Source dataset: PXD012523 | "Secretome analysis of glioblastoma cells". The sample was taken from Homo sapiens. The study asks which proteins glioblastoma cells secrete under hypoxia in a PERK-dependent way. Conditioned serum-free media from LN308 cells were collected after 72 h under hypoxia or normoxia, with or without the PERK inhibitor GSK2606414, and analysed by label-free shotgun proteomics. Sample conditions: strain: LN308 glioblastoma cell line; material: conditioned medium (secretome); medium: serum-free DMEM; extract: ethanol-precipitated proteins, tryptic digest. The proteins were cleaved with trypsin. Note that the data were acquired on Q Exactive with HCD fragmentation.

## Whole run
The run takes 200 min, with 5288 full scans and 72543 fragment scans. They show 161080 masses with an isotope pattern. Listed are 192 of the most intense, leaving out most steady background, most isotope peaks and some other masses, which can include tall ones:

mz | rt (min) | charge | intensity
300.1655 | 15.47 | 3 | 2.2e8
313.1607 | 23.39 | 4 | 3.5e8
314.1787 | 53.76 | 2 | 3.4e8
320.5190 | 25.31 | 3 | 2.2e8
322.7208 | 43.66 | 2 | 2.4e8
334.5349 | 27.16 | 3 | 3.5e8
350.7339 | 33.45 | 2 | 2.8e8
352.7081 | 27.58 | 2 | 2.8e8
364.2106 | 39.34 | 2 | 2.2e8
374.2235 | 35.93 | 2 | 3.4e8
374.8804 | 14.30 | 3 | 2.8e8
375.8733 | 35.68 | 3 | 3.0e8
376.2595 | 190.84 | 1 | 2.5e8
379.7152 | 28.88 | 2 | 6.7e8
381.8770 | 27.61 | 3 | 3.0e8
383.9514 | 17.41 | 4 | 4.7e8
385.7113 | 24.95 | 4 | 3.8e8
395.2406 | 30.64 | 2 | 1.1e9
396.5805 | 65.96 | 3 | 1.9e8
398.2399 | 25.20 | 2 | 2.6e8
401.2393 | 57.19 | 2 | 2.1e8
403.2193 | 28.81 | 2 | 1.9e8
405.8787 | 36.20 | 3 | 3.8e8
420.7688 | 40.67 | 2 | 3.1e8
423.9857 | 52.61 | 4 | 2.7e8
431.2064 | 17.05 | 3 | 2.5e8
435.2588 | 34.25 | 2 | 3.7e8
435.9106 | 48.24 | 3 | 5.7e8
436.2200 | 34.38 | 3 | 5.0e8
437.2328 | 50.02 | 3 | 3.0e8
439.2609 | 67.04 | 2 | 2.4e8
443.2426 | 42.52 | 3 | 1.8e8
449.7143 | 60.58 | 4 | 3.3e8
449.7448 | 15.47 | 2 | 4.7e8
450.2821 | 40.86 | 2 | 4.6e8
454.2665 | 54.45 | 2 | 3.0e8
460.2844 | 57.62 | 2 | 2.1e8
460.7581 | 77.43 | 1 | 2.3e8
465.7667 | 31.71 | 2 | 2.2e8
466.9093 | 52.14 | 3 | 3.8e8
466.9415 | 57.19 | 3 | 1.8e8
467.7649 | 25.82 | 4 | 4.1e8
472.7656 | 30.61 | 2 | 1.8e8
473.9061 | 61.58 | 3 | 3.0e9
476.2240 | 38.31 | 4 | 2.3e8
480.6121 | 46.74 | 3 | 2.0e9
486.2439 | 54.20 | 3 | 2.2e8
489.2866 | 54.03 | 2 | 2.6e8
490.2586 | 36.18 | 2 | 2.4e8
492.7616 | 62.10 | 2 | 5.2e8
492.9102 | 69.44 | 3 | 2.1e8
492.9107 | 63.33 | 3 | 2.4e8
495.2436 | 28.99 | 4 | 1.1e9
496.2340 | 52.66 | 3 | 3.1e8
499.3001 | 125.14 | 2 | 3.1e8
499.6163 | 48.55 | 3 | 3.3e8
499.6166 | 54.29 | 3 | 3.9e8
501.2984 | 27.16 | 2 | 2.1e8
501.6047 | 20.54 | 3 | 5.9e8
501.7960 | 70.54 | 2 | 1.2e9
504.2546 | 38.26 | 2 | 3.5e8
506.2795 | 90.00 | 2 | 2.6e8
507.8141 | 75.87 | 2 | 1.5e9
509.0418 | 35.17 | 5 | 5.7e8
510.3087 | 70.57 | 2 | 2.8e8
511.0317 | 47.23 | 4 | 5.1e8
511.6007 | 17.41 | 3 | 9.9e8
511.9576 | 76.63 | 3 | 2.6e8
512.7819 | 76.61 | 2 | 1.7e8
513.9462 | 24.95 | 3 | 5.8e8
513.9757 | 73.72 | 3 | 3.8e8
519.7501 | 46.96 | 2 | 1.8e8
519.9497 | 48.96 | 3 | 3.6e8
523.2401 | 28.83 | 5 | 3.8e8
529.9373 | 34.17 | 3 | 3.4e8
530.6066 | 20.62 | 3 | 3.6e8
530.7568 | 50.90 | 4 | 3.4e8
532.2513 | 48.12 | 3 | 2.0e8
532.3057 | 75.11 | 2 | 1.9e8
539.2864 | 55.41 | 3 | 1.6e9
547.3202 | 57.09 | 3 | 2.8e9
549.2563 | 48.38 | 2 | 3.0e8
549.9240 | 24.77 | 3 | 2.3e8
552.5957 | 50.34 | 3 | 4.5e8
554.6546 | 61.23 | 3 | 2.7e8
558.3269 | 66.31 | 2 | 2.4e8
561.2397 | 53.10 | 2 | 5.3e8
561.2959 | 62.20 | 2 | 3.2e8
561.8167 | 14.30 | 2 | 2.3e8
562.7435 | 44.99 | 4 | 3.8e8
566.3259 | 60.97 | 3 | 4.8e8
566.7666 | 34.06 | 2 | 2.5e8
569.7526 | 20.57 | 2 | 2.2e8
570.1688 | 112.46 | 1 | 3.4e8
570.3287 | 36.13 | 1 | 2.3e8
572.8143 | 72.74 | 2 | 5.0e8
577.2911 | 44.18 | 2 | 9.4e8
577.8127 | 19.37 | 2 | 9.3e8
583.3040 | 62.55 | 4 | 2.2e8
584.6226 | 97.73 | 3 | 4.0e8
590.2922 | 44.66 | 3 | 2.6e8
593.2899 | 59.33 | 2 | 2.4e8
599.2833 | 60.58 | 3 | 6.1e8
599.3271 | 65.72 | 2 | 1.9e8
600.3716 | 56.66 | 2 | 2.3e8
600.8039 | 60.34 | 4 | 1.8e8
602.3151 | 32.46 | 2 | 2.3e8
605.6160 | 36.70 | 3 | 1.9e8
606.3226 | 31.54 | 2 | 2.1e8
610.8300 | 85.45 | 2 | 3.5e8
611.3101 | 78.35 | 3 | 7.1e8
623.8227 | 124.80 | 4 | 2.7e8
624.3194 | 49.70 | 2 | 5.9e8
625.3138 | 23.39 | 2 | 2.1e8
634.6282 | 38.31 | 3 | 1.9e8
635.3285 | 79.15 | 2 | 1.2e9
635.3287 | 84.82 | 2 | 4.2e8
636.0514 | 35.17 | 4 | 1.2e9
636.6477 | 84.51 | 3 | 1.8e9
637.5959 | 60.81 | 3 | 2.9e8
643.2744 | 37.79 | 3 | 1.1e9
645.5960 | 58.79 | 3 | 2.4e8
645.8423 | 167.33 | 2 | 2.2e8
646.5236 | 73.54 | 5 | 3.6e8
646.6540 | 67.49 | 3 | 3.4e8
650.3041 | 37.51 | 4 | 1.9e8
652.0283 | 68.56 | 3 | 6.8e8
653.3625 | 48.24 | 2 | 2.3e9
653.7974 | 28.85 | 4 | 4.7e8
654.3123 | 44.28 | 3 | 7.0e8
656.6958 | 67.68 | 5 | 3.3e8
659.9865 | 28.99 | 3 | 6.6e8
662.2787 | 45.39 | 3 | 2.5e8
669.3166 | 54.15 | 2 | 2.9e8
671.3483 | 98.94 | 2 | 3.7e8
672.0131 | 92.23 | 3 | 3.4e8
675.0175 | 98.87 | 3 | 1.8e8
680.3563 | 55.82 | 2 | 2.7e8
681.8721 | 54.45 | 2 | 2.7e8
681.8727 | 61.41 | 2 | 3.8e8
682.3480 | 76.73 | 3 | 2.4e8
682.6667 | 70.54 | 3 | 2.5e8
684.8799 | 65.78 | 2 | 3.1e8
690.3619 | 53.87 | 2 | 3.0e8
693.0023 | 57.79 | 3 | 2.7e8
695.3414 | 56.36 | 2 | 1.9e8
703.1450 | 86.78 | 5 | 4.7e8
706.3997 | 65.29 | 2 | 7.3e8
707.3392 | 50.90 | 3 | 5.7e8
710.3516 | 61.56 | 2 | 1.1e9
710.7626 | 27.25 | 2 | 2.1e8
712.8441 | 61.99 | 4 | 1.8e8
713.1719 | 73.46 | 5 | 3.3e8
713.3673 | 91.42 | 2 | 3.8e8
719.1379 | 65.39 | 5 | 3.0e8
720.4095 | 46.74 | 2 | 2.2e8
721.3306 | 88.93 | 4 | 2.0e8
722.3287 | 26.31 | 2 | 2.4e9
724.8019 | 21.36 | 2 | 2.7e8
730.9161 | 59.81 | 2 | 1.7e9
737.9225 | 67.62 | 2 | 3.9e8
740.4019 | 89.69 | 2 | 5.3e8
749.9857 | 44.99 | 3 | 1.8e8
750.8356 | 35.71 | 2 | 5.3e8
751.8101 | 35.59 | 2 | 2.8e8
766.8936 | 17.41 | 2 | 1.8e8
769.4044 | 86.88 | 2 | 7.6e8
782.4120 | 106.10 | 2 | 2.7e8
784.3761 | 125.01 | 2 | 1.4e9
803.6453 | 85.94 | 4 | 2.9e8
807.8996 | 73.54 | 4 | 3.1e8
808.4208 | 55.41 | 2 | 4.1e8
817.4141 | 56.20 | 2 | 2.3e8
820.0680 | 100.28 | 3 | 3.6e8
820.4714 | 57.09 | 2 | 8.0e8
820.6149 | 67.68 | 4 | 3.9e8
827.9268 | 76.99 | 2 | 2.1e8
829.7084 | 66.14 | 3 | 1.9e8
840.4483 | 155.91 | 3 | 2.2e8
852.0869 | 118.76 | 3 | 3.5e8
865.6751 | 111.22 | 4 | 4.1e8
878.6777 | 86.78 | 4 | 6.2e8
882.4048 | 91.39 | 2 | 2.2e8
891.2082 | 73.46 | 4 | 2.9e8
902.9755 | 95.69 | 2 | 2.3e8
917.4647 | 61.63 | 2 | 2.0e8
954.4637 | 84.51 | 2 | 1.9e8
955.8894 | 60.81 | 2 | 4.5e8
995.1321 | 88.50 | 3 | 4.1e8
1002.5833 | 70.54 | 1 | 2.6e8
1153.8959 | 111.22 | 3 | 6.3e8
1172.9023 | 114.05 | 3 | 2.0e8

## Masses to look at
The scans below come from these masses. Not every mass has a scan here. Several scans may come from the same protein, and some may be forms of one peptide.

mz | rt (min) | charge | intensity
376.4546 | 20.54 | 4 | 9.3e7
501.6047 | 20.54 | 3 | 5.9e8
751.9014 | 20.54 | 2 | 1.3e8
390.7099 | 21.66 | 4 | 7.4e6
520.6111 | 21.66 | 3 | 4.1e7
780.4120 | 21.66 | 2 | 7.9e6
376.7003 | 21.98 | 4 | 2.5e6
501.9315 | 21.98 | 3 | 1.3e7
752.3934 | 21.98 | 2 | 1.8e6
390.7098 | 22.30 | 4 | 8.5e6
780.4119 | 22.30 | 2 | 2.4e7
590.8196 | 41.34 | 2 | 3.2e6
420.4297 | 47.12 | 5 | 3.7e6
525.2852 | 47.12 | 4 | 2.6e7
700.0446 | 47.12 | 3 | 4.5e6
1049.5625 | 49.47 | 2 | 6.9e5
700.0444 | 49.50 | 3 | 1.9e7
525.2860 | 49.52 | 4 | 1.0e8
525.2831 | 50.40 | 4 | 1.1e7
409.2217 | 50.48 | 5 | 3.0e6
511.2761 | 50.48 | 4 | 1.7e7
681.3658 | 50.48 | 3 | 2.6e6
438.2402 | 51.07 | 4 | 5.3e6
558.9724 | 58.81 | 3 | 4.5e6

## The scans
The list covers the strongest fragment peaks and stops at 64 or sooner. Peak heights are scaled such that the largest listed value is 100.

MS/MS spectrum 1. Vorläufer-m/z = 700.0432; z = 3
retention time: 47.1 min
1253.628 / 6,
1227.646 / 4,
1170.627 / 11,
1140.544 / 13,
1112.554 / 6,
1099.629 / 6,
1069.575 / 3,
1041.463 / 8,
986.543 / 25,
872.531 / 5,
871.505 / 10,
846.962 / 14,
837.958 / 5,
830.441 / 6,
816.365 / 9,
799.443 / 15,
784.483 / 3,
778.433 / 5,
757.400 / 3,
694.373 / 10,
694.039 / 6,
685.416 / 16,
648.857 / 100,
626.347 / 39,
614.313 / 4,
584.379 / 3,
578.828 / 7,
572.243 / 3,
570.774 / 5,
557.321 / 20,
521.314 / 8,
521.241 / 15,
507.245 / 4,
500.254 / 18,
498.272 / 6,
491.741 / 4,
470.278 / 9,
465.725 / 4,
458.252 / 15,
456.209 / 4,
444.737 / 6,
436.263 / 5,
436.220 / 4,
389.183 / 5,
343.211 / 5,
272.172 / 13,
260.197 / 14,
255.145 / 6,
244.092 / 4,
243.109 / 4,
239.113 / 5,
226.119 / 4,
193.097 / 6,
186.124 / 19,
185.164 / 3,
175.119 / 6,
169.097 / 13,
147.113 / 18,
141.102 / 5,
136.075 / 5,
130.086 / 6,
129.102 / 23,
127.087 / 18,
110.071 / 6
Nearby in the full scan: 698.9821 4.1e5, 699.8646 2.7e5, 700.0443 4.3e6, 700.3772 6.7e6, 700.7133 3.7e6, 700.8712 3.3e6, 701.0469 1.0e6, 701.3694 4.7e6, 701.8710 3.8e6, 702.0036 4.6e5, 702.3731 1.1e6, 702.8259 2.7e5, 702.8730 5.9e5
Best hit: (cam)-GYKHTLNQIDSVKVWPR - tentative; else GYK(cam)HTLNQIDSVKVWPR - speculative
From: Alpha-2-HS-glycoprotein (AHSG, P12763, Bos taurus), a common contaminant, if the peptide is right
Assignments, assuming the first:
110.071 → immonium H
136.075 → immonium Y
175.119 → y1
255.145 → y2-NH3
272.172 → y2
343.211 → y5++
389.183 → b3-NH3
436.220 → b7++
436.263 → y7++
458.252 → y3
491.741 → b8-NH3++
500.254 → b8++
557.321 → y4
614.313 → b10++
685.416 → y5
694.039 → p-H2O+++
694.373 → p-NH3+++
757.400 → b6
778.433 → y13++
784.483 → y6
837.958 → y14-H2O++
846.962 → y14++
986.543 → y8
1099.629 → y9

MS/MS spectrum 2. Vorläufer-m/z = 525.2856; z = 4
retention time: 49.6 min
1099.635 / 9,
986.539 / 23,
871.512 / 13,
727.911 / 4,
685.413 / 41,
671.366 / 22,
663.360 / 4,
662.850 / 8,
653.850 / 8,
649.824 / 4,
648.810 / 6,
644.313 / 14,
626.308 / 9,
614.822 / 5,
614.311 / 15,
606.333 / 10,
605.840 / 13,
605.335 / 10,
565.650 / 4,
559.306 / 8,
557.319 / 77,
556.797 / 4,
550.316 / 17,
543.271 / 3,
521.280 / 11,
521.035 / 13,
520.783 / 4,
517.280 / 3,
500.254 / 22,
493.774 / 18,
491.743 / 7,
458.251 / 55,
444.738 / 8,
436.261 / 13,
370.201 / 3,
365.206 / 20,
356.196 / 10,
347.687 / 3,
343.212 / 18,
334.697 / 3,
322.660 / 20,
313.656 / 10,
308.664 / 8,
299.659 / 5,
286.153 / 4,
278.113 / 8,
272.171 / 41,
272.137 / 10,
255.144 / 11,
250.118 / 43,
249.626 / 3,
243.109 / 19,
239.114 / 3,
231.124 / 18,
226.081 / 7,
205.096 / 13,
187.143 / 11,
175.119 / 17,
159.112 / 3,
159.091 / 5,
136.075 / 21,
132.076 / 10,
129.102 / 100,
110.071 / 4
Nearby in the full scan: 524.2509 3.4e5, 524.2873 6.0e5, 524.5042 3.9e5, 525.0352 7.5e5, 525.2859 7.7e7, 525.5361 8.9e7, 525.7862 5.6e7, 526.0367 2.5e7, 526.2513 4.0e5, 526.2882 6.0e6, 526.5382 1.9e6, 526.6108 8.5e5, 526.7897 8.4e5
Best hit: (cam)-GYKHTLNQIDSVKVWPR - fair
From: Alpha-2-HS-glycoprotein (AHSG, P12763, Bos taurus), a common contaminant, if the peptide is right
Assignments:
110.071 → immonium H
136.075 → immonium Y
159.091 → immonium W
175.119 → y1
239.114 → internal-HT
243.109 → internal-NQ
250.118 → a2
255.144 → y2-NH3
272.137 → b4++
272.171 → y2
278.113 → b2
286.153 → internal-VW
313.656 → b5-H2O++
322.660 → b5++
334.697 → y5-NH3++
343.212 → y5++
370.201 → b6-H2O++
436.261 → y7++
458.251 → y3
491.743 → b8-NH3++
493.774 → y8++
500.254 → b8++
520.783 → p-H2O++++
521.035 → p-NH3++++
543.271 → b4
550.316 → y9++
556.797 → b9++
557.319 → y4
605.335 → y10-H2O++
605.840 → y10-NH3++
614.311 → b10++
626.308 → b5-H2O
644.313 → b5
662.850 → y11-NH3++
671.366 → y11++
685.413 → y5
727.911 → y12++
871.512 → y7
986.539 → y8
1099.635 → y9

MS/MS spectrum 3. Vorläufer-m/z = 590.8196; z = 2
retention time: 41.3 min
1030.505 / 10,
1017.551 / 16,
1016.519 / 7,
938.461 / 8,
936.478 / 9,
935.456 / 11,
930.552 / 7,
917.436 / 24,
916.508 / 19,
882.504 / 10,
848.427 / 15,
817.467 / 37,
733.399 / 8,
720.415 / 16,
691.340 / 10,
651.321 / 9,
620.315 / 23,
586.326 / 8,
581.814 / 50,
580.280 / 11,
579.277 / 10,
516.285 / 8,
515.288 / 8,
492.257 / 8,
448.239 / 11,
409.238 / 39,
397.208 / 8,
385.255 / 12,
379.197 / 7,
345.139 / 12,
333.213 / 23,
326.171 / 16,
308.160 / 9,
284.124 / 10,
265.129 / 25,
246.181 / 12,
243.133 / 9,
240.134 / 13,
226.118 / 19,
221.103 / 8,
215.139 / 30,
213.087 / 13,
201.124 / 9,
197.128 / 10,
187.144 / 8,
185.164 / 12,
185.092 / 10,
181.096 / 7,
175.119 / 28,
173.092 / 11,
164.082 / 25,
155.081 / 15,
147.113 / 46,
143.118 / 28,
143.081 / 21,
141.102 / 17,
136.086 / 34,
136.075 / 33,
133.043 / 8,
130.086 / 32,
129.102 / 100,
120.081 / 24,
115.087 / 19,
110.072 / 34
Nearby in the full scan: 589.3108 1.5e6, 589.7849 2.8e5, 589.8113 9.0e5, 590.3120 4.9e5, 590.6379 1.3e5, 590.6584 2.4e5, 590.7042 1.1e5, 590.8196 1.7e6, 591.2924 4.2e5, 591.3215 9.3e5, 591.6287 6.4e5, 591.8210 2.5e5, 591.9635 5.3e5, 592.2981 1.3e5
Best hit: (+26)-HTLNQIDSVK - fair
From: Alpha-2-HS-glycoprotein (AHSG, P12763, Bos taurus), a common contaminant, if the peptide is right
Assignments:
110.072 → immonium H
129.102 → y1-H2O
130.086 → y1-NH3
136.086 → a1
147.113 → y1
164.082 → b1
246.181 → y2
265.129 → b2
333.213 → y3
448.239 → y4
492.257 → b4
581.814 → p-H2O++
620.315 → b5
733.399 → b6
848.427 → b7
916.508 → y8
935.456 → b8
1016.519 → b9-H2O
1017.551 → y9

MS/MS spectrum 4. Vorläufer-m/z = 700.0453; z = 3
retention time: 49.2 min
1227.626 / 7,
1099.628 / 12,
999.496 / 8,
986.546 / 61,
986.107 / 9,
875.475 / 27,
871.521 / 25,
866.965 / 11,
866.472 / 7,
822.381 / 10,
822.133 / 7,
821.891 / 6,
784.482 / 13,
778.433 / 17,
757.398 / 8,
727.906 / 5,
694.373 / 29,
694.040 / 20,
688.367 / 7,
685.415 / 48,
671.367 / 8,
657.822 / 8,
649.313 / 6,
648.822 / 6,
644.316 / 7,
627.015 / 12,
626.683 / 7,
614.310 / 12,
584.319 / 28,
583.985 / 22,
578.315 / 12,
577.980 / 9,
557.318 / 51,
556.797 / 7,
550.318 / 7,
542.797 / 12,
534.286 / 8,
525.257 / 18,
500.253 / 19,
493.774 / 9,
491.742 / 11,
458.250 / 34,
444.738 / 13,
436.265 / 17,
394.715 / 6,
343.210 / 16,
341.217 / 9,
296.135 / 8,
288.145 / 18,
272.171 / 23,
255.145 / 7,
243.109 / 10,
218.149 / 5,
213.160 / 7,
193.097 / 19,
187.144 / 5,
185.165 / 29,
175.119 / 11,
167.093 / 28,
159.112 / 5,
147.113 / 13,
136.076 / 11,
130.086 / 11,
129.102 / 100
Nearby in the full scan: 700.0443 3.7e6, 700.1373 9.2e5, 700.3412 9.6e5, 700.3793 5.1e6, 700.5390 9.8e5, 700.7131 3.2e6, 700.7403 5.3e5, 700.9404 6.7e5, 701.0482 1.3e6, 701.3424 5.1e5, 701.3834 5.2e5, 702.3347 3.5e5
Best hit: GYKH(cam)TLNQIDSVKVWPR - good
From: Alpha-2-HS-glycoprotein (AHSG, P12763, Bos taurus), a common contaminant
Assignments:
136.076 → immonium Y
175.119 → y1
193.097 → a2
243.109 → internal-NQ
255.145 → y2-NH3
272.171 → y2
296.135 → internal-H(cam)T
343.210 → y5++
436.265 → y7++
458.250 → y3
491.742 → b8-NH3++
493.774 → y8++
500.253 → b8++
525.257 → b4-H2O
550.318 → y9++
556.797 → b9++
557.318 → y4
583.985 → y14+++
584.319 → y14+++ iso1
614.310 → b10++
626.683 → y15+++
627.015 → y15+++ iso1
644.316 → b5
648.822 → b11-H2O++
649.313 → b11-NH3++
657.822 → b11++
671.367 → y11++
685.415 → y5
694.040 → p-H2O+++
694.373 → p-NH3+++
727.906 → y12++
757.398 → b6
778.433 → y13++
784.482 → y6
866.472 → y14-H2O++
866.965 → y14-NH3++
871.521 → y7
875.475 → y14++
986.546 → y8
999.496 → b8
1099.628 → y9
1227.626 → b10

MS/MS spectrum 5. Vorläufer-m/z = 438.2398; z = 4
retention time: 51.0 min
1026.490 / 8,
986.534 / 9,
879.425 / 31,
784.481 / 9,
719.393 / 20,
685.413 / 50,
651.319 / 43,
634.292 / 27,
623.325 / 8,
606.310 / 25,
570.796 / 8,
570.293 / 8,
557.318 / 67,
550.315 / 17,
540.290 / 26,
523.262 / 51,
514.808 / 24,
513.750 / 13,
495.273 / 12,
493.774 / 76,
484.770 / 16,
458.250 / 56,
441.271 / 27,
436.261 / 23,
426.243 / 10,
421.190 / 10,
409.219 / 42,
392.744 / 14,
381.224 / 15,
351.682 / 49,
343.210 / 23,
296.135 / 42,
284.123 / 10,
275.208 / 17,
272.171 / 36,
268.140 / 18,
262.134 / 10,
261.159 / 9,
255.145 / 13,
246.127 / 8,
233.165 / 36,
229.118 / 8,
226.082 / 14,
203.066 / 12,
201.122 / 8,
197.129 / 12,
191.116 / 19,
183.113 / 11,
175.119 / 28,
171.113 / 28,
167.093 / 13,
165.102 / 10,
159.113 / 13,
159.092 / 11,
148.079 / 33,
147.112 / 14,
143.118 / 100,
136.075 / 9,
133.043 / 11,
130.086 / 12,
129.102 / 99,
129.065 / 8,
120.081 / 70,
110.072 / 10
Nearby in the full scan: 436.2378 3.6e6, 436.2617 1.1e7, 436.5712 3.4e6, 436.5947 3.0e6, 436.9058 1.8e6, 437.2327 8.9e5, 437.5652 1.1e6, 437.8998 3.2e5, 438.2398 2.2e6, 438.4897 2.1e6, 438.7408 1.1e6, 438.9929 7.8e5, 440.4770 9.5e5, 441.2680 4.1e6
Compared with scan 4, the neutral mass is about 348.18 Da lighter. The peaks in common include scan 4's y4, y5, y5++, y6, y7++, y8, y8++ and y9++. Shifted by that mass: scan 4's b5 to 296.135 (b2 here), b6 to 409.219 (b3 here), b8 to 651.319 (b5 here), b10 to 879.425 (b7 here).
Best hit: H(cam)TLNQIDSVKVWPR - tentative; else (cam)-HTLNQIDSVKVWPR - speculative
From: Alpha-2-HS-glycoprotein (AHSG, P12763, Bos taurus), a common contaminant, if the peptide is right
Assignments, assuming the first:
110.072 → immonium H
159.092 → immonium W
167.093 → a1
175.119 → y1
201.122 → internal-ID-CO
203.066 → internal-DS
229.118 → internal-ID
255.145 → y2-NH3
262.134 → b4++
268.140 → a2
272.171 → y2
296.135 → b2
343.210 → y5++
381.224 → a3
392.744 → y6++
409.219 → b3
436.261 → y7++
458.250 → y3
484.770 → y8-H2O++
493.774 → y8++
523.262 → b4
540.290 → y4-NH3
550.315 → y9++
557.318 → y4
623.325 → a5
634.292 → b5-NH3
651.319 → b5
685.413 → y5
719.393 → y12-NH3++
784.481 → y6
879.425 → b7
986.534 → y8

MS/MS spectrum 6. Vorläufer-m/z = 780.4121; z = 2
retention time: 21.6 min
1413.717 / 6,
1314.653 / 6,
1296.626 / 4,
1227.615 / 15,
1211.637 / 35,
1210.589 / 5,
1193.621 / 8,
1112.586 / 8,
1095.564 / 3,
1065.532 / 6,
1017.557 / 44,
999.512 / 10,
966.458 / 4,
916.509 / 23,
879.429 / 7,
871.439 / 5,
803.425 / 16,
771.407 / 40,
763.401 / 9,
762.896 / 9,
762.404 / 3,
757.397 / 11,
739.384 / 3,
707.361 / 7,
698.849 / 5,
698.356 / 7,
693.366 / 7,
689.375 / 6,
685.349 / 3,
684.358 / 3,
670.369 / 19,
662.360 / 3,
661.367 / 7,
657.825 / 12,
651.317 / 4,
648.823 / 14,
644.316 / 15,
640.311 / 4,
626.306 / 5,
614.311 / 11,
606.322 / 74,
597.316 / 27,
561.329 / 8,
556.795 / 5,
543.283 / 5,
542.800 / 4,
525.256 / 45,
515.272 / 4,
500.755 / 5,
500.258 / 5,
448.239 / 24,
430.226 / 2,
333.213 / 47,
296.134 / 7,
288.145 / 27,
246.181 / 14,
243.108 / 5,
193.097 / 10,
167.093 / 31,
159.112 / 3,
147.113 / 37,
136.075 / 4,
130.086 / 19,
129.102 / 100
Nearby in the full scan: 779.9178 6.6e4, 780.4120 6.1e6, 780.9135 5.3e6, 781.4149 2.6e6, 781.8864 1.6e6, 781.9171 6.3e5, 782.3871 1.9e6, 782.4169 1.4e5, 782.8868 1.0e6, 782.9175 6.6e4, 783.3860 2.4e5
Against scan 4, the neutral mass is about 538.30 Da lighter. Shared peaks include scan 4's b5, b6, b8++, b9++, b10, b10++ and b11++. Moved by the same mass: scan 4's y5 to 147.113 (y1 here), y6 to 246.181 (y2 here), y7 to 333.213 (y3 here), y8 to 448.239 (y4 here), y9 to 561.329 (y5 here).
Best hit: GYKH(cam)TLNQIDSVK - good
From: Alpha-2-HS-glycoprotein (AHSG, P12763, Bos taurus), a common contaminant
Assignments:
129.102 → y1-H2O
130.086 → y1-NH3
136.075 → immonium Y
147.113 → y1
193.097 → a2
243.108 → internal-NQ
246.181 → y2
296.134 → internal-H(cam)T
333.213 → y3
430.226 → y4-H2O
448.239 → y4
500.258 → b8++
500.755 → b8++ iso1
525.256 → b4-H2O
556.795 → b9++
561.329 → y5
597.316 → y10-H2O++
606.322 → y10++
614.311 → b10++
626.306 → b5-H2O
644.316 → b5
648.823 → b11-H2O++
657.825 → b11++
661.367 → y11-H2O++
670.369 → y11++
698.356 → b12-H2O++
698.849 → b12-NH3++
707.361 → b12++
739.384 → b6-H2O
757.397 → b6
771.407 → p-H2O++
803.425 → y7
871.439 → b7
916.509 → y8
1017.557 → y9
1095.564 → b9-NH3
1112.586 → b9
1193.621 → y10-H2O
1210.589 → b10-NH3
1211.637 → y10
1227.615 → b10
1296.626 → b11-H2O
1314.653 → b11
1413.717 → b12

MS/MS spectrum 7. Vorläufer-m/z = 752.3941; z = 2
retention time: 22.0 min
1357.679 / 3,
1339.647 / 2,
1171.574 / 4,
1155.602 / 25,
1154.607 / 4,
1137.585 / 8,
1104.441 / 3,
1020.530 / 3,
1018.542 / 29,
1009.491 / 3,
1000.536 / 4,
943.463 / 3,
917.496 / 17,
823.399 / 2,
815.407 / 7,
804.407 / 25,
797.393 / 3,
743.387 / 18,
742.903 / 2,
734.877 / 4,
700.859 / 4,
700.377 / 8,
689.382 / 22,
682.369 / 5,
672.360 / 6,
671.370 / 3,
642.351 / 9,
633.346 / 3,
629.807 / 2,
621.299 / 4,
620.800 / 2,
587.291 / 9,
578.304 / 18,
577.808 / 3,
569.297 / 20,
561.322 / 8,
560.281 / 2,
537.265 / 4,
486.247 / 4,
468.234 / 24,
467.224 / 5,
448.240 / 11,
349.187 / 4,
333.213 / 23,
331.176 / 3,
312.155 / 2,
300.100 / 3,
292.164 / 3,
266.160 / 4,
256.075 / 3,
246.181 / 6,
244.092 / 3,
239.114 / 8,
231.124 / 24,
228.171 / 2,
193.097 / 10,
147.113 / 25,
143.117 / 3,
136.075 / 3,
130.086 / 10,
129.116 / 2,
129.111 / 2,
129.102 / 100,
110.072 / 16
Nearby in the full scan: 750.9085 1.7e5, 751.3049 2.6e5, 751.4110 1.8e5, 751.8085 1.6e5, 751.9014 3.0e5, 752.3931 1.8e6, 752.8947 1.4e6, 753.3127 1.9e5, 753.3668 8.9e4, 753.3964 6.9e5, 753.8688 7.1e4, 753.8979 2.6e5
Compared with scan 6, the neutral mass is about 56.04 Da lighter. Shared peaks include that scan's y1, y2, y3, y4 and y5. Shifted by that mass, divided by the ion's charge: scan 6's b7 to 815.407, b10 to 1171.574, b11++ to 629.807, b12 to 1357.679, y10 to 1155.602.
Best hit: GYKHTLN(deam)QIDSVK - firm
From: Alpha-2-HS-glycoprotein (AHSG, P12763, Bos taurus), a common contaminant
Assignments:
110.072 → immonium H
129.102 → y1-H2O
130.086 → y1-NH3
136.075 → immonium Y
147.113 → y1
193.097 → a2
228.171 → y2-H2O
239.114 → internal-HT
244.092 → internal-N(deam)Q
246.181 → y2
266.160 → internal-KH
292.164 → internal-YK
331.176 → b3-H2O
333.213 → y3
349.187 → b3
448.240 → y4
467.224 → internal-HTLN(deam)
468.234 → b4-H2O
486.247 → b4
561.322 → y5
569.297 → y10-H2O++
578.304 → y10++
587.291 → b5
620.800 → b11-H2O++
621.299 → b11-NH3++
629.807 → b11++
633.346 → y11-H2O++
642.351 → y11++
671.370 → y6-H2O
672.360 → y6-NH3
682.369 → b6-H2O
689.382 → y6
700.377 → b6
743.387 → p-H2O++
797.393 → b7-H2O
804.407 → y7
815.407 → b7
917.496 → y8
943.463 → b8
1000.536 → y9-H2O
1018.542 → y9
1137.585 → y10-H2O
1155.602 → y10
1171.574 → b10
1357.679 → b12

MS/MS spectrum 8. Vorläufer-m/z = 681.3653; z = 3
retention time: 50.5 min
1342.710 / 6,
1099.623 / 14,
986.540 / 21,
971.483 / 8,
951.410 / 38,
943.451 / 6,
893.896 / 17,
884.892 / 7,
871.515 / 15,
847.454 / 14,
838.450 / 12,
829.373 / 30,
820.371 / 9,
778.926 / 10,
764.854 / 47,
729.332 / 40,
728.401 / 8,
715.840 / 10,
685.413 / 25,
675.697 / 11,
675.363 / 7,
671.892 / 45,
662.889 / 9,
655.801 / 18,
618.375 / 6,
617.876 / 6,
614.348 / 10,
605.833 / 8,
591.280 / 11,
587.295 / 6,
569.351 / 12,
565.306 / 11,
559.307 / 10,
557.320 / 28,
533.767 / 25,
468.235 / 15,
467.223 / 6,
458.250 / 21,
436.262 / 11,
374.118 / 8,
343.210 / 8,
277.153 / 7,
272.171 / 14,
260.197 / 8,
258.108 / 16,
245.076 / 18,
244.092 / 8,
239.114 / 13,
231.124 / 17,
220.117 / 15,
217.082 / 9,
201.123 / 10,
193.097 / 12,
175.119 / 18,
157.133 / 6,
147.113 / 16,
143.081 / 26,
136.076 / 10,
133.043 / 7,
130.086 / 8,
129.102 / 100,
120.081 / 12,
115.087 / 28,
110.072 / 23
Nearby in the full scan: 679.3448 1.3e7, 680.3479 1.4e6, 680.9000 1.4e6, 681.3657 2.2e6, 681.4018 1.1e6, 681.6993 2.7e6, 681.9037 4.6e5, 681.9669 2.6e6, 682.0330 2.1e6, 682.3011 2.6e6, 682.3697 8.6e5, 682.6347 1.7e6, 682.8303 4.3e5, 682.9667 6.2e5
Compared with scan 4, this peptide measures about 56.04 Da lighter. Recurring here: scan 4's y3, y4, y5, y5++, y7, y7++, y8 and y9. Shifted by that mass, divided by the ion's charge: that scan's y14++ to 847.454, y14+++ to 565.306.
Best hit: GYKHTLN(deam)QIDSVKVWPR - good
From: Alpha-2-HS-glycoprotein (AHSG, P12763, Bos taurus), a common contaminant
Assignments:
110.072 → immonium H
136.076 → immonium Y
175.119 → y1
193.097 → a2
272.171 → y2
343.210 → y5++
436.262 → y7++
458.250 → y3
467.223 → internal-HTLN(deam)
468.235 → b4-H2O
557.320 → y4
565.306 → y14+++
587.295 → b5
605.833 → y10-NH3++
614.348 → y10++
675.363 → p-H2O+++
675.697 → p-H2O+++ iso1
685.413 → y5
728.401 → y12++
778.926 → y13++
838.450 → y14-H2O++
847.454 → y14++
871.515 → y7
986.540 → y8
1099.623 → y9
1342.710 → y11

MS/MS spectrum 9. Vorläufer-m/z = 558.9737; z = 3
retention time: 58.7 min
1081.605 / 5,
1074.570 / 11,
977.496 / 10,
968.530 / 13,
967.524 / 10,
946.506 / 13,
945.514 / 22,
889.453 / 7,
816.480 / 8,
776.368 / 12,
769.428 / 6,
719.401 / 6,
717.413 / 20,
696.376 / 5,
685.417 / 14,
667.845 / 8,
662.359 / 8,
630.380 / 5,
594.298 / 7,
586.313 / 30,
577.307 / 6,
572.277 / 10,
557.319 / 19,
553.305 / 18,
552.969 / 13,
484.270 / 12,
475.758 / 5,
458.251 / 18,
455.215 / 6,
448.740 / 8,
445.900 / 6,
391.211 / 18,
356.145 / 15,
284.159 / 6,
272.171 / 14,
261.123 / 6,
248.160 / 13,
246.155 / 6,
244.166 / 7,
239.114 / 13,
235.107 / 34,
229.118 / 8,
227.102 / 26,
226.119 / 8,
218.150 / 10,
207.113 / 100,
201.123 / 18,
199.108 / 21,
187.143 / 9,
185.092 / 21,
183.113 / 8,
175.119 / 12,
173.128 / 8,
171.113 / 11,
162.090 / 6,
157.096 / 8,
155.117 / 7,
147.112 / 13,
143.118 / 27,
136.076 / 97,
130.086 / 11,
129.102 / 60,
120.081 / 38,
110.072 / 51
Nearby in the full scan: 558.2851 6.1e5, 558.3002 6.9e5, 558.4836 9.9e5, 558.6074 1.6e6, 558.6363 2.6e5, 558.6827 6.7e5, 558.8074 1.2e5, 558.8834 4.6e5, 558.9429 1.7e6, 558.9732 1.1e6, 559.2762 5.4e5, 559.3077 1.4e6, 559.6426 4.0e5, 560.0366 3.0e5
Compared with scan 4, this peptide measures about 423.21 Da lighter. The peaks in common include that scan's y1, y2, y3, y4 and y5.
Best hit: HTLNQID(-h2o)SVKVWPR - good; else HTLNQIDS(-h2o)VKVWPR - speculative
From: Alpha-2-HS-glycoprotein (AHSG, P12763, Bos taurus), a common contaminant
Assignments, assuming the first:
110.072 → immonium H
175.119 → y1
239.114 → b2
272.171 → y2
458.251 → y3
552.969 → p-H2O+++
553.305 → p-H2O+++ iso1
557.319 → y4
594.298 → b5
662.359 → y11++
685.417 → y5
769.428 → y13++
968.530 → y8
1081.605 → y9

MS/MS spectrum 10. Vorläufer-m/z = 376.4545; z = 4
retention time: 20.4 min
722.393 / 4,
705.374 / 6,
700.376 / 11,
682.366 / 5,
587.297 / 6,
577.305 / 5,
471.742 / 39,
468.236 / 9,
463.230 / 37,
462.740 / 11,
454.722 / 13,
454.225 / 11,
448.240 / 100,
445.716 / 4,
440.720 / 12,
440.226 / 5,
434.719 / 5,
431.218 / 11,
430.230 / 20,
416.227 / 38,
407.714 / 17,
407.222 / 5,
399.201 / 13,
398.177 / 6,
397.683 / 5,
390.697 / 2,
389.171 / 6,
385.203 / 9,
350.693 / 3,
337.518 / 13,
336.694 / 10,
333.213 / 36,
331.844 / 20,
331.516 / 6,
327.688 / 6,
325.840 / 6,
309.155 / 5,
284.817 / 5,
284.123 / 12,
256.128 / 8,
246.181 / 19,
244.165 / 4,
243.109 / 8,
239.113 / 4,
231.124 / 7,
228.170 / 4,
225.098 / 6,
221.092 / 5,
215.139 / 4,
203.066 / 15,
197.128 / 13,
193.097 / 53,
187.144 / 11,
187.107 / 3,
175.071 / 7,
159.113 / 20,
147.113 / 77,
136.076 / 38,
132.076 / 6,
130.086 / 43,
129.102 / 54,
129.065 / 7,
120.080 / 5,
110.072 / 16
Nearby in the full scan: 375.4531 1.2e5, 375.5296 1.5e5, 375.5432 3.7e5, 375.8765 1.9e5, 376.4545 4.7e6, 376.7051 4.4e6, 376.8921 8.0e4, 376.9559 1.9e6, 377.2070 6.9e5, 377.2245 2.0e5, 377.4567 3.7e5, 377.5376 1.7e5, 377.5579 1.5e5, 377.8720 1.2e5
Relative to scan 6, this peptide measures about 57.02 Da lighter. Recurring here: scan 6's y1, y2, y3 and y4. Shifted by that mass, divided by the ion's charge: scan 6's b5 to 587.297, b6 to 700.376, b8++ to 471.742.
Best hit: GYKHTLNQIDSVK - firm
From: Alpha-2-HS-glycoprotein (AHSG, P12763, Bos taurus), a common contaminant
Assignments:
110.072 → immonium H
129.102 → y1-H2O
130.086 → y1-NH3
136.076 → immonium Y
147.113 → y1
159.113 → internal-SV-CO
175.071 → internal-DS-CO
187.107 → internal-SV
187.144 → internal-TL-CO
193.097 → a2
197.128 → internal-TL-H2O
203.066 → internal-DS
215.139 → internal-TL
221.092 → b2
228.170 → y2-H2O
239.113 → internal-HT
243.109 → internal-NQ
246.181 → y2
333.213 → y3
350.693 → b6++
399.201 → b7-NH3++
407.714 → b7++
430.230 → y4-H2O
431.218 → y4-NH3
448.240 → y4
462.740 → b8-H2O++
463.230 → b8-NH3++
468.236 → b4-H2O
471.742 → b8++
587.297 → b5
682.366 → b6-H2O
700.376 → b6

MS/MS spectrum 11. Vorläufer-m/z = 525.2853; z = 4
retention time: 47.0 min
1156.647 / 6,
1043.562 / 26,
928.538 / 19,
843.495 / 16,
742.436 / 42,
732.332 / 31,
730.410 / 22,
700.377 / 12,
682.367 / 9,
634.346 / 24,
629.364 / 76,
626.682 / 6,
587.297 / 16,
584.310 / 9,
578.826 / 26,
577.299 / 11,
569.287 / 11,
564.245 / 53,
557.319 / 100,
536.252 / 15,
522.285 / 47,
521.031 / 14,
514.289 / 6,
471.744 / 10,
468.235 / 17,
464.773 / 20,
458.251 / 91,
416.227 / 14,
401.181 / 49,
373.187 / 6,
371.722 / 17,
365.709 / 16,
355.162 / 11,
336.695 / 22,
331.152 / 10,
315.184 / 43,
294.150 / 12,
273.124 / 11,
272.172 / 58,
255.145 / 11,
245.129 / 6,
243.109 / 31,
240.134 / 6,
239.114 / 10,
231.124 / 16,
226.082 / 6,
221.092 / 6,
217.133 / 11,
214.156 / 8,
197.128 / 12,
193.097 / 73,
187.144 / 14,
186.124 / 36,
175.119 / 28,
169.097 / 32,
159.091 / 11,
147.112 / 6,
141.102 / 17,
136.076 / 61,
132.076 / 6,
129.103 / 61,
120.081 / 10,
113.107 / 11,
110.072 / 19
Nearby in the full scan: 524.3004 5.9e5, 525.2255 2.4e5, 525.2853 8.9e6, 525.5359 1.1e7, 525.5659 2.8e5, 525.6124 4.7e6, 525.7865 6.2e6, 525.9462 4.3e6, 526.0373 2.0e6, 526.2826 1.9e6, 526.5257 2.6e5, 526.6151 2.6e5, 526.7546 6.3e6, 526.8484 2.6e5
The same neutral mass as scan 4, in a different charge state, but 2 min earlier. A modification may sit on another residue here, which would move the fragments between the two sites. Recurring here: that scan's y1, y2, y3, y4 and y15+++.
Best hit: GYKHTLNQIDSVK(cam)VWPR - good
From: Alpha-2-HS-glycoprotein (AHSG, P12763, Bos taurus), a common contaminant
Assignments:
110.072 → immonium H
136.076 → immonium Y
159.091 → immonium W
175.119 → y1
193.097 → a2
221.092 → b2
239.114 → internal-HT
243.109 → internal-NQ
255.145 → y2-NH3
272.172 → y2
294.150 → b5++
371.722 → y5++
458.251 → y3
464.773 → y7++
468.235 → b4-H2O
471.744 → b8++
521.031 → p-NH3++++
522.285 → y8++
557.319 → y4
569.287 → b5-H2O
578.826 → y9++
587.297 → b5
626.682 → y15+++
634.346 → y10-NH3++
682.367 → b6-H2O
700.377 → b6
742.436 → y5
928.538 → y7
1043.562 → y8
1156.647 → y9

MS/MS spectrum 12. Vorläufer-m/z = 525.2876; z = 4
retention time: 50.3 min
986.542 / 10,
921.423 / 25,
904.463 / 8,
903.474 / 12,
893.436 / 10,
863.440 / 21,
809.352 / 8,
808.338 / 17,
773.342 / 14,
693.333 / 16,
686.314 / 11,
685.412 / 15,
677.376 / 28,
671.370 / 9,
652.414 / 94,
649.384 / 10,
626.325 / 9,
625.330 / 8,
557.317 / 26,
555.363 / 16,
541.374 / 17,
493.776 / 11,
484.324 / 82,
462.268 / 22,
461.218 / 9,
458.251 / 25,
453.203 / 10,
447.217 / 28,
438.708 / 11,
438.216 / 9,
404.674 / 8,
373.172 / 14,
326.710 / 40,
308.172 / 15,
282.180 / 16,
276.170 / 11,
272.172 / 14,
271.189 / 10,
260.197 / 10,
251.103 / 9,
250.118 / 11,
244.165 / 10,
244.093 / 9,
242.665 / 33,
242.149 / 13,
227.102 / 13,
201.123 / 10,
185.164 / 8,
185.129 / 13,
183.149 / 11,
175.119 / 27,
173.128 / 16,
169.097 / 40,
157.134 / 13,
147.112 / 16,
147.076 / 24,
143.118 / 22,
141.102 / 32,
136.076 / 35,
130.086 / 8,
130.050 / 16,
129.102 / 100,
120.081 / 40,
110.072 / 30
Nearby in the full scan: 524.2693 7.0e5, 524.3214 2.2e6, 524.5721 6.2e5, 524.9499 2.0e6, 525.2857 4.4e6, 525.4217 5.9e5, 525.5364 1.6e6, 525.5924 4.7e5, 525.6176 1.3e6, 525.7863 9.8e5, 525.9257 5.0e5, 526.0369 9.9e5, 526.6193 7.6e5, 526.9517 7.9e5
Best hit: GYKH(cam)TLNQIDSVKVWPR - speculative; else GYK(cam)HTLNQIDSVKVWPR - speculative; else (cam)-GYKHTLNQIDSVKVWPR - speculative
From: Alpha-2-HS-glycoprotein (AHSG, P12763, Bos taurus), a common contaminant, if the peptide is right
Assignments, assuming the first:
110.072 → immonium H
136.076 → immonium Y
175.119 → y1
272.172 → y2
458.251 → y3
493.776 → y8++
557.317 → y4
671.370 → y11++
685.412 → y5
986.542 → y8

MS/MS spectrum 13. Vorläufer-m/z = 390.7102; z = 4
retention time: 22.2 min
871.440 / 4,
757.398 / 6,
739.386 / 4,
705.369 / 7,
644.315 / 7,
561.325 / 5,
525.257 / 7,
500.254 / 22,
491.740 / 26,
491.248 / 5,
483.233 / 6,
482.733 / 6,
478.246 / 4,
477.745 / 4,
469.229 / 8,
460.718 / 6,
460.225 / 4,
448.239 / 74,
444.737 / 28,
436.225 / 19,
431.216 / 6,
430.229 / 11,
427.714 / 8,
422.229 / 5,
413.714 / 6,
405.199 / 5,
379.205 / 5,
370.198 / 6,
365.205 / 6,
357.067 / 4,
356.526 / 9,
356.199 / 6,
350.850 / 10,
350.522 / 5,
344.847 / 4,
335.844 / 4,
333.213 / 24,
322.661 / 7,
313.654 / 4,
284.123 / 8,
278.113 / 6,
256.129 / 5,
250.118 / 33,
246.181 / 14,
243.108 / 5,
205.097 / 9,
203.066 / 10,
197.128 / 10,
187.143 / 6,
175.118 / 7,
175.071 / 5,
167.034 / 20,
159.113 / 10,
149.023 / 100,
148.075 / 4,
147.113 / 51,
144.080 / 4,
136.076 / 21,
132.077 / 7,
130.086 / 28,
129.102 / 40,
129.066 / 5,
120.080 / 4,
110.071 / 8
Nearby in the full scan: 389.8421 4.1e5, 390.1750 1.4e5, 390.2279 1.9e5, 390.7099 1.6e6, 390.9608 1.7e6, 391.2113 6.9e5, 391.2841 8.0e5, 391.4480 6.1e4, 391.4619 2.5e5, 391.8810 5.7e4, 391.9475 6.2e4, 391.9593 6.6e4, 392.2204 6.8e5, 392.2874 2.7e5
The same neutral mass as scan 6, in a different charge state. A modification may sit on another residue here, which would move the fragments between the two sites. Shared peaks include scan 6's b6, b7, b8++, y1, y2, y3, y4 and y5.
Best hit: (cam)-GYKHTLNQIDSVK - tentative; else GYKH(cam)TLNQIDSVK - speculative
From: Alpha-2-HS-glycoprotein (AHSG, P12763, Bos taurus), a common contaminant, if the peptide is right
Assignments, assuming the first:
110.071 → immonium H
129.102 → y1-H2O
130.086 → y1-NH3
136.076 → immonium Y
147.113 → y1
175.071 → internal-DS-CO
203.066 → internal-DS
243.108 → internal-NQ
246.181 → y2
250.118 → a2
278.113 → b2
313.654 → b5-H2O++
322.661 → b5++
333.213 → y3
370.198 → b6-H2O++
379.205 → b6++
427.714 → b7-NH3++
430.229 → y4-H2O
431.216 → y4-NH3
436.225 → b7++
448.239 → y4
491.248 → b8-H2O++
491.740 → b8-NH3++
500.254 → b8++
525.257 → b4-H2O
561.325 → y5
644.315 → b5
739.386 → b6-H2O
757.398 → b6
871.440 → b7

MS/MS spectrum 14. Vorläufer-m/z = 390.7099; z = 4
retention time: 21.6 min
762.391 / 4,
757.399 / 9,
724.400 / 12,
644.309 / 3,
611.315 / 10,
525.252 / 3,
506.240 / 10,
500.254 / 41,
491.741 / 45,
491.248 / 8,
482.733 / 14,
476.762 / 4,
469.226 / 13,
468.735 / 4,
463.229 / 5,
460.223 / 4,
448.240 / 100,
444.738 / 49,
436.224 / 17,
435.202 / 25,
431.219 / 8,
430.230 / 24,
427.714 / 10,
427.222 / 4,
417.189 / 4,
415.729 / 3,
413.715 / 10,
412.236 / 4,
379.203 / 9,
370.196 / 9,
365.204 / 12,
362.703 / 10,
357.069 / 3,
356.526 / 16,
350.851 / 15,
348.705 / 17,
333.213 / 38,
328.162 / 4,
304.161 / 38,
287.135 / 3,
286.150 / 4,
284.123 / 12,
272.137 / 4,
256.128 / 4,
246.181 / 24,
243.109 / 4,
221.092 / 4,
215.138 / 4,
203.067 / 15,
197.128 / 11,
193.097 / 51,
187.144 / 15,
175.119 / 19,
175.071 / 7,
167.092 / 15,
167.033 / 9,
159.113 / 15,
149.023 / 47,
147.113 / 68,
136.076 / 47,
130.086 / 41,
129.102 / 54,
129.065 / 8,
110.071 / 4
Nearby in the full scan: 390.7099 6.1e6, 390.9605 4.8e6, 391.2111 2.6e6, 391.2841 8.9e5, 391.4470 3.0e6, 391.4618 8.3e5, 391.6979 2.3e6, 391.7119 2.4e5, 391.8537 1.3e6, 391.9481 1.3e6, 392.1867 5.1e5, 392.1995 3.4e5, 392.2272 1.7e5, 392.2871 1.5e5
Best hit: GYKH(cam)TLNQIDSVK - tentative; else (cam)-GYKHTLNQIDSVK - speculative; else GYK(cam)HTLNQIDSVK - speculative
From: Alpha-2-HS-glycoprotein (AHSG, P12763, Bos taurus), a common contaminant, if the peptide is right
Assignments, assuming the first:
110.071 → immonium H
129.102 → y1-H2O
130.086 → y1-NH3
136.076 → immonium Y
147.113 → y1
175.071 → internal-DS-CO
187.144 → internal-TL-CO
193.097 → a2
197.128 → internal-TL-H2O
203.067 → internal-DS
215.138 → internal-TL
221.092 → b2
243.109 → internal-NQ
246.181 → y2
272.137 → b4++
333.213 → y3
370.196 → b6-H2O++
379.203 → b6++
427.222 → b7-H2O++
427.714 → b7-NH3++
430.230 → y4-H2O
436.224 → b7++
448.240 → y4
491.248 → b8-H2O++
491.741 → b8-NH3++
500.254 → b8++
525.252 → b4-H2O
644.309 → b5
757.399 → b6

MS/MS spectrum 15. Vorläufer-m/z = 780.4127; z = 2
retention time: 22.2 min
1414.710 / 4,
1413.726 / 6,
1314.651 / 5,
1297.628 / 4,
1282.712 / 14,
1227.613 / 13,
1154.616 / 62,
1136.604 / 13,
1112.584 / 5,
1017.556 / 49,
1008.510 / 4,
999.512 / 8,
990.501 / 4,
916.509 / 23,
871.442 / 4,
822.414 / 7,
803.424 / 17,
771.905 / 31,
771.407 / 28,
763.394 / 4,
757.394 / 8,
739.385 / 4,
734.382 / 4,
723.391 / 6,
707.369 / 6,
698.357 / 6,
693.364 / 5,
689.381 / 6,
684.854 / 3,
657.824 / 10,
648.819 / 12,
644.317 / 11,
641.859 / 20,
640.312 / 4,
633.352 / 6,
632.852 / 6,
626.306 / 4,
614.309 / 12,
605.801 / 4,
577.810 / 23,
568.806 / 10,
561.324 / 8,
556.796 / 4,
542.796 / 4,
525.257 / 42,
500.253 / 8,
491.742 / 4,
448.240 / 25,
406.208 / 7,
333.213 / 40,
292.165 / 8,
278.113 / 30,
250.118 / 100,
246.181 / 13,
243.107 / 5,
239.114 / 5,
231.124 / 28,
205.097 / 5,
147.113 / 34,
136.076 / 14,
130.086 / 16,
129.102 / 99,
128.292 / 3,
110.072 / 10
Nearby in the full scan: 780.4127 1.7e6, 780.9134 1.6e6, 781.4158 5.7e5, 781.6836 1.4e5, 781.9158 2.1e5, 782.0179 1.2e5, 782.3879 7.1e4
Same precursor as scan 6. A modification may sit on another residue here, which would move the fragments between the two sites. The peaks in common include scan 6's y1, y2, y3, y4, y5, y7, y8 and y9.
Best hit: (cam)-GYKHTLNQIDSVK - fair
From: Alpha-2-HS-glycoprotein (AHSG, P12763, Bos taurus), a common contaminant, if the peptide is right
Assignments:
110.072 → immonium H
129.102 → y1-H2O
130.086 → y1-NH3
136.076 → immonium Y
147.113 → y1
239.114 → internal-HT
243.107 → internal-NQ
246.181 → y2
250.118 → a2
278.113 → b2
292.165 → internal-YK
333.213 → y3
406.208 → b3
448.240 → y4
491.742 → b8-NH3++
500.253 → b8++
525.257 → b4-H2O
556.796 → b9++
561.324 → y5
568.806 → y10-H2O++
577.810 → y10++
605.801 → b10-NH3++
614.309 → b10++
626.306 → b5-H2O
632.852 → y11-H2O++
633.352 → y11-NH3++
641.859 → y11++
644.317 → b5
648.819 → b11-H2O++
657.824 → b11++
689.381 → y6
698.357 → b12-H2O++
723.391 → y12++
739.385 → b6-H2O
757.394 → b6
771.407 → p-H2O++
771.905 → p-NH3++
803.424 → y7
871.442 → b7
916.509 → y8
1017.556 → y9
1112.584 → b9
1136.604 → y10-H2O
1154.616 → y10
1227.613 → b10
1282.712 → y11
1297.628 → b11-NH3
1314.651 → b11

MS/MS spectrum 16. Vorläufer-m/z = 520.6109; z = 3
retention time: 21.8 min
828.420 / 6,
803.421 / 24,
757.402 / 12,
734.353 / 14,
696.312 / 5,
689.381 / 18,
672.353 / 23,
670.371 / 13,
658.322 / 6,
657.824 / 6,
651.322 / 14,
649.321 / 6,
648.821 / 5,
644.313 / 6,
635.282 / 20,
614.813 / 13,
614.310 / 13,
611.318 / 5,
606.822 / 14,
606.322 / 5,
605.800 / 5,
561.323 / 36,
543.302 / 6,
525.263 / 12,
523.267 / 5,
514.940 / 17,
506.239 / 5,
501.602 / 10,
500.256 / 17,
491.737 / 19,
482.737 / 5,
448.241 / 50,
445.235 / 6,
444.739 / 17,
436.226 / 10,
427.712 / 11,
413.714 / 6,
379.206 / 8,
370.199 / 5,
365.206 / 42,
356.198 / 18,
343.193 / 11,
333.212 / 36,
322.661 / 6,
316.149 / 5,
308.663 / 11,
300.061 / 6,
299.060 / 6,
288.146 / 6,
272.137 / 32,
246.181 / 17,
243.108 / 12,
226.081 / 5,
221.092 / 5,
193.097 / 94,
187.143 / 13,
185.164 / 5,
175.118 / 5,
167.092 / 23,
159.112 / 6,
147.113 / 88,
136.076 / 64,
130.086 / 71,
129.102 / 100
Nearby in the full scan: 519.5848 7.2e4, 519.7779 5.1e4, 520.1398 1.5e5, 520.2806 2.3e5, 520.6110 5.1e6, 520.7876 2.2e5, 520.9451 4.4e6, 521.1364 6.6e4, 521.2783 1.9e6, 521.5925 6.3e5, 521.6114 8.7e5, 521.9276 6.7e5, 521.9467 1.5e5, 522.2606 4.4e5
The same neutral mass as scan 6, in a different charge state and at about the same time. The peaks in common include scan 6's y1, y2, y3, y4, y5, y7, y10++ and y11++.
Best hit: GYKH(cam)TLNQIDSVK - fair
From: Alpha-2-HS-glycoprotein (AHSG, P12763, Bos taurus), a common contaminant, if the peptide is right
Assignments:
129.102 → y1-H2O
130.086 → y1-NH3
136.076 → immonium Y
147.113 → y1
193.097 → a2
221.092 → b2
243.108 → internal-NQ
246.181 → y2
272.137 → b4++
316.149 → internal-IDS
322.661 → b5++
333.212 → y3
370.199 → b6-H2O++
379.206 → b6++
427.712 → b7-NH3++
436.226 → b7++
448.241 → y4
491.737 → b8-NH3++
500.256 → b8++
501.602 → y12+++
514.940 → p-NH3+++
525.263 → b4-H2O
561.323 → y5
605.800 → b10-NH3++
606.322 → y10++
614.310 → b10++
614.813 → b10++ iso1
644.313 → b5
648.821 → b11-H2O++
649.321 → b11-NH3++
657.824 → b11++
658.322 → b11++ iso1
670.371 → y11++
672.353 → y6-NH3
689.381 → y6
757.402 → b6
803.421 → y7

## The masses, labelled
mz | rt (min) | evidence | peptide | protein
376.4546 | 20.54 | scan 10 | GYKHTLNQIDSVK | AHSG of Bos taurus, a contaminant
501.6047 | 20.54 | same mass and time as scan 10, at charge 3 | GYKHTLNQIDSVK | AHSG of Bos taurus, a contaminant
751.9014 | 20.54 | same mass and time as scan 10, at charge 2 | GYKHTLNQIDSVK | AHSG of Bos taurus, a contaminant
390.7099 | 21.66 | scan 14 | GYKH(cam)TLNQIDSVK (only a guess) | AHSG of Bos taurus, a contaminant, if the peptide is right
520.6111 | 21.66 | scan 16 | GYKH(cam)TLNQIDSVK (uncertain) | AHSG of Bos taurus, a contaminant, if the peptide is right
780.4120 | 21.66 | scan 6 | GYKH(cam)TLNQIDSVK | AHSG of Bos taurus, a contaminant
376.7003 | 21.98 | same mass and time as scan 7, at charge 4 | GYKHTLN(deam)QIDSVK | AHSG of Bos taurus, a contaminant
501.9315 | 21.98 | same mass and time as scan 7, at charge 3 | GYKHTLN(deam)QIDSVK | AHSG of Bos taurus, a contaminant
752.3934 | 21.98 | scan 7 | GYKHTLN(deam)QIDSVK | AHSG of Bos taurus, a contaminant
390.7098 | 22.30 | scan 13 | (cam)-GYKHTLNQIDSVK (uncertain) | AHSG of Bos taurus, a contaminant, if the peptide is right
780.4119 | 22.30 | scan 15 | (cam)-GYKHTLNQIDSVK (uncertain) | AHSG of Bos taurus, a contaminant, if the peptide is right
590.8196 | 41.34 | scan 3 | (+26)-HTLNQIDSVK (uncertain) | AHSG of Bos taurus, a contaminant, if the peptide is right
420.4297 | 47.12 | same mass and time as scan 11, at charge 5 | GYKHTLNQIDSVK(cam)VWPR | AHSG of Bos taurus, a contaminant
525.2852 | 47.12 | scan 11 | GYKHTLNQIDSVK(cam)VWPR | AHSG of Bos taurus, a contaminant
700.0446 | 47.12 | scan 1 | (cam)-GYKHTLNQIDSVKVWPR (only a guess) | AHSG of Bos taurus, a contaminant, if the peptide is right
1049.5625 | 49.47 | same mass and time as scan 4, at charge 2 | GYKH(cam)TLNQIDSVKVWPR | AHSG of Bos taurus, a contaminant
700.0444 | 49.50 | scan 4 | GYKH(cam)TLNQIDSVKVWPR | AHSG of Bos taurus, a contaminant
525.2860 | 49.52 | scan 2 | (cam)-GYKHTLNQIDSVKVWPR (uncertain) | AHSG of Bos taurus, a contaminant, if the peptide is right
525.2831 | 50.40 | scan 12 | GYKH(cam)TLNQIDSVKVWPR (only a guess) | AHSG of Bos taurus, a contaminant, if the peptide is right
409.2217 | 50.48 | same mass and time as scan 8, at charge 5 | GYKHTLN(deam)QIDSVKVWPR | AHSG of Bos taurus, a contaminant
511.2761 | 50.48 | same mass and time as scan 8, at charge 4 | GYKHTLN(deam)QIDSVKVWPR | AHSG of Bos taurus, a contaminant
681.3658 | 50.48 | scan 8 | GYKHTLN(deam)QIDSVKVWPR | AHSG of Bos taurus, a contaminant
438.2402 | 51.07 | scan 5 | H(cam)TLNQIDSVKVWPR (uncertain) | AHSG of Bos taurus, a contaminant, if the peptide is right
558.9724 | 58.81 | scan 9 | HTLNQID(-h2o)SVKVWPR (site uncertain) | AHSG of Bos taurus, a contaminant

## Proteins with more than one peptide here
- Scans 4, 6, 7, 8, 9, 10 and 11: 3 peptides of Alpha-2-HS-glycoprotein (AHSG, P12763, Bos taurus), a common contaminant. These scans cover residues 55-71 of its 359 residues. Scans 1, 2, 3, 5, 12, 13, 14, 15 and 16 may belong here too.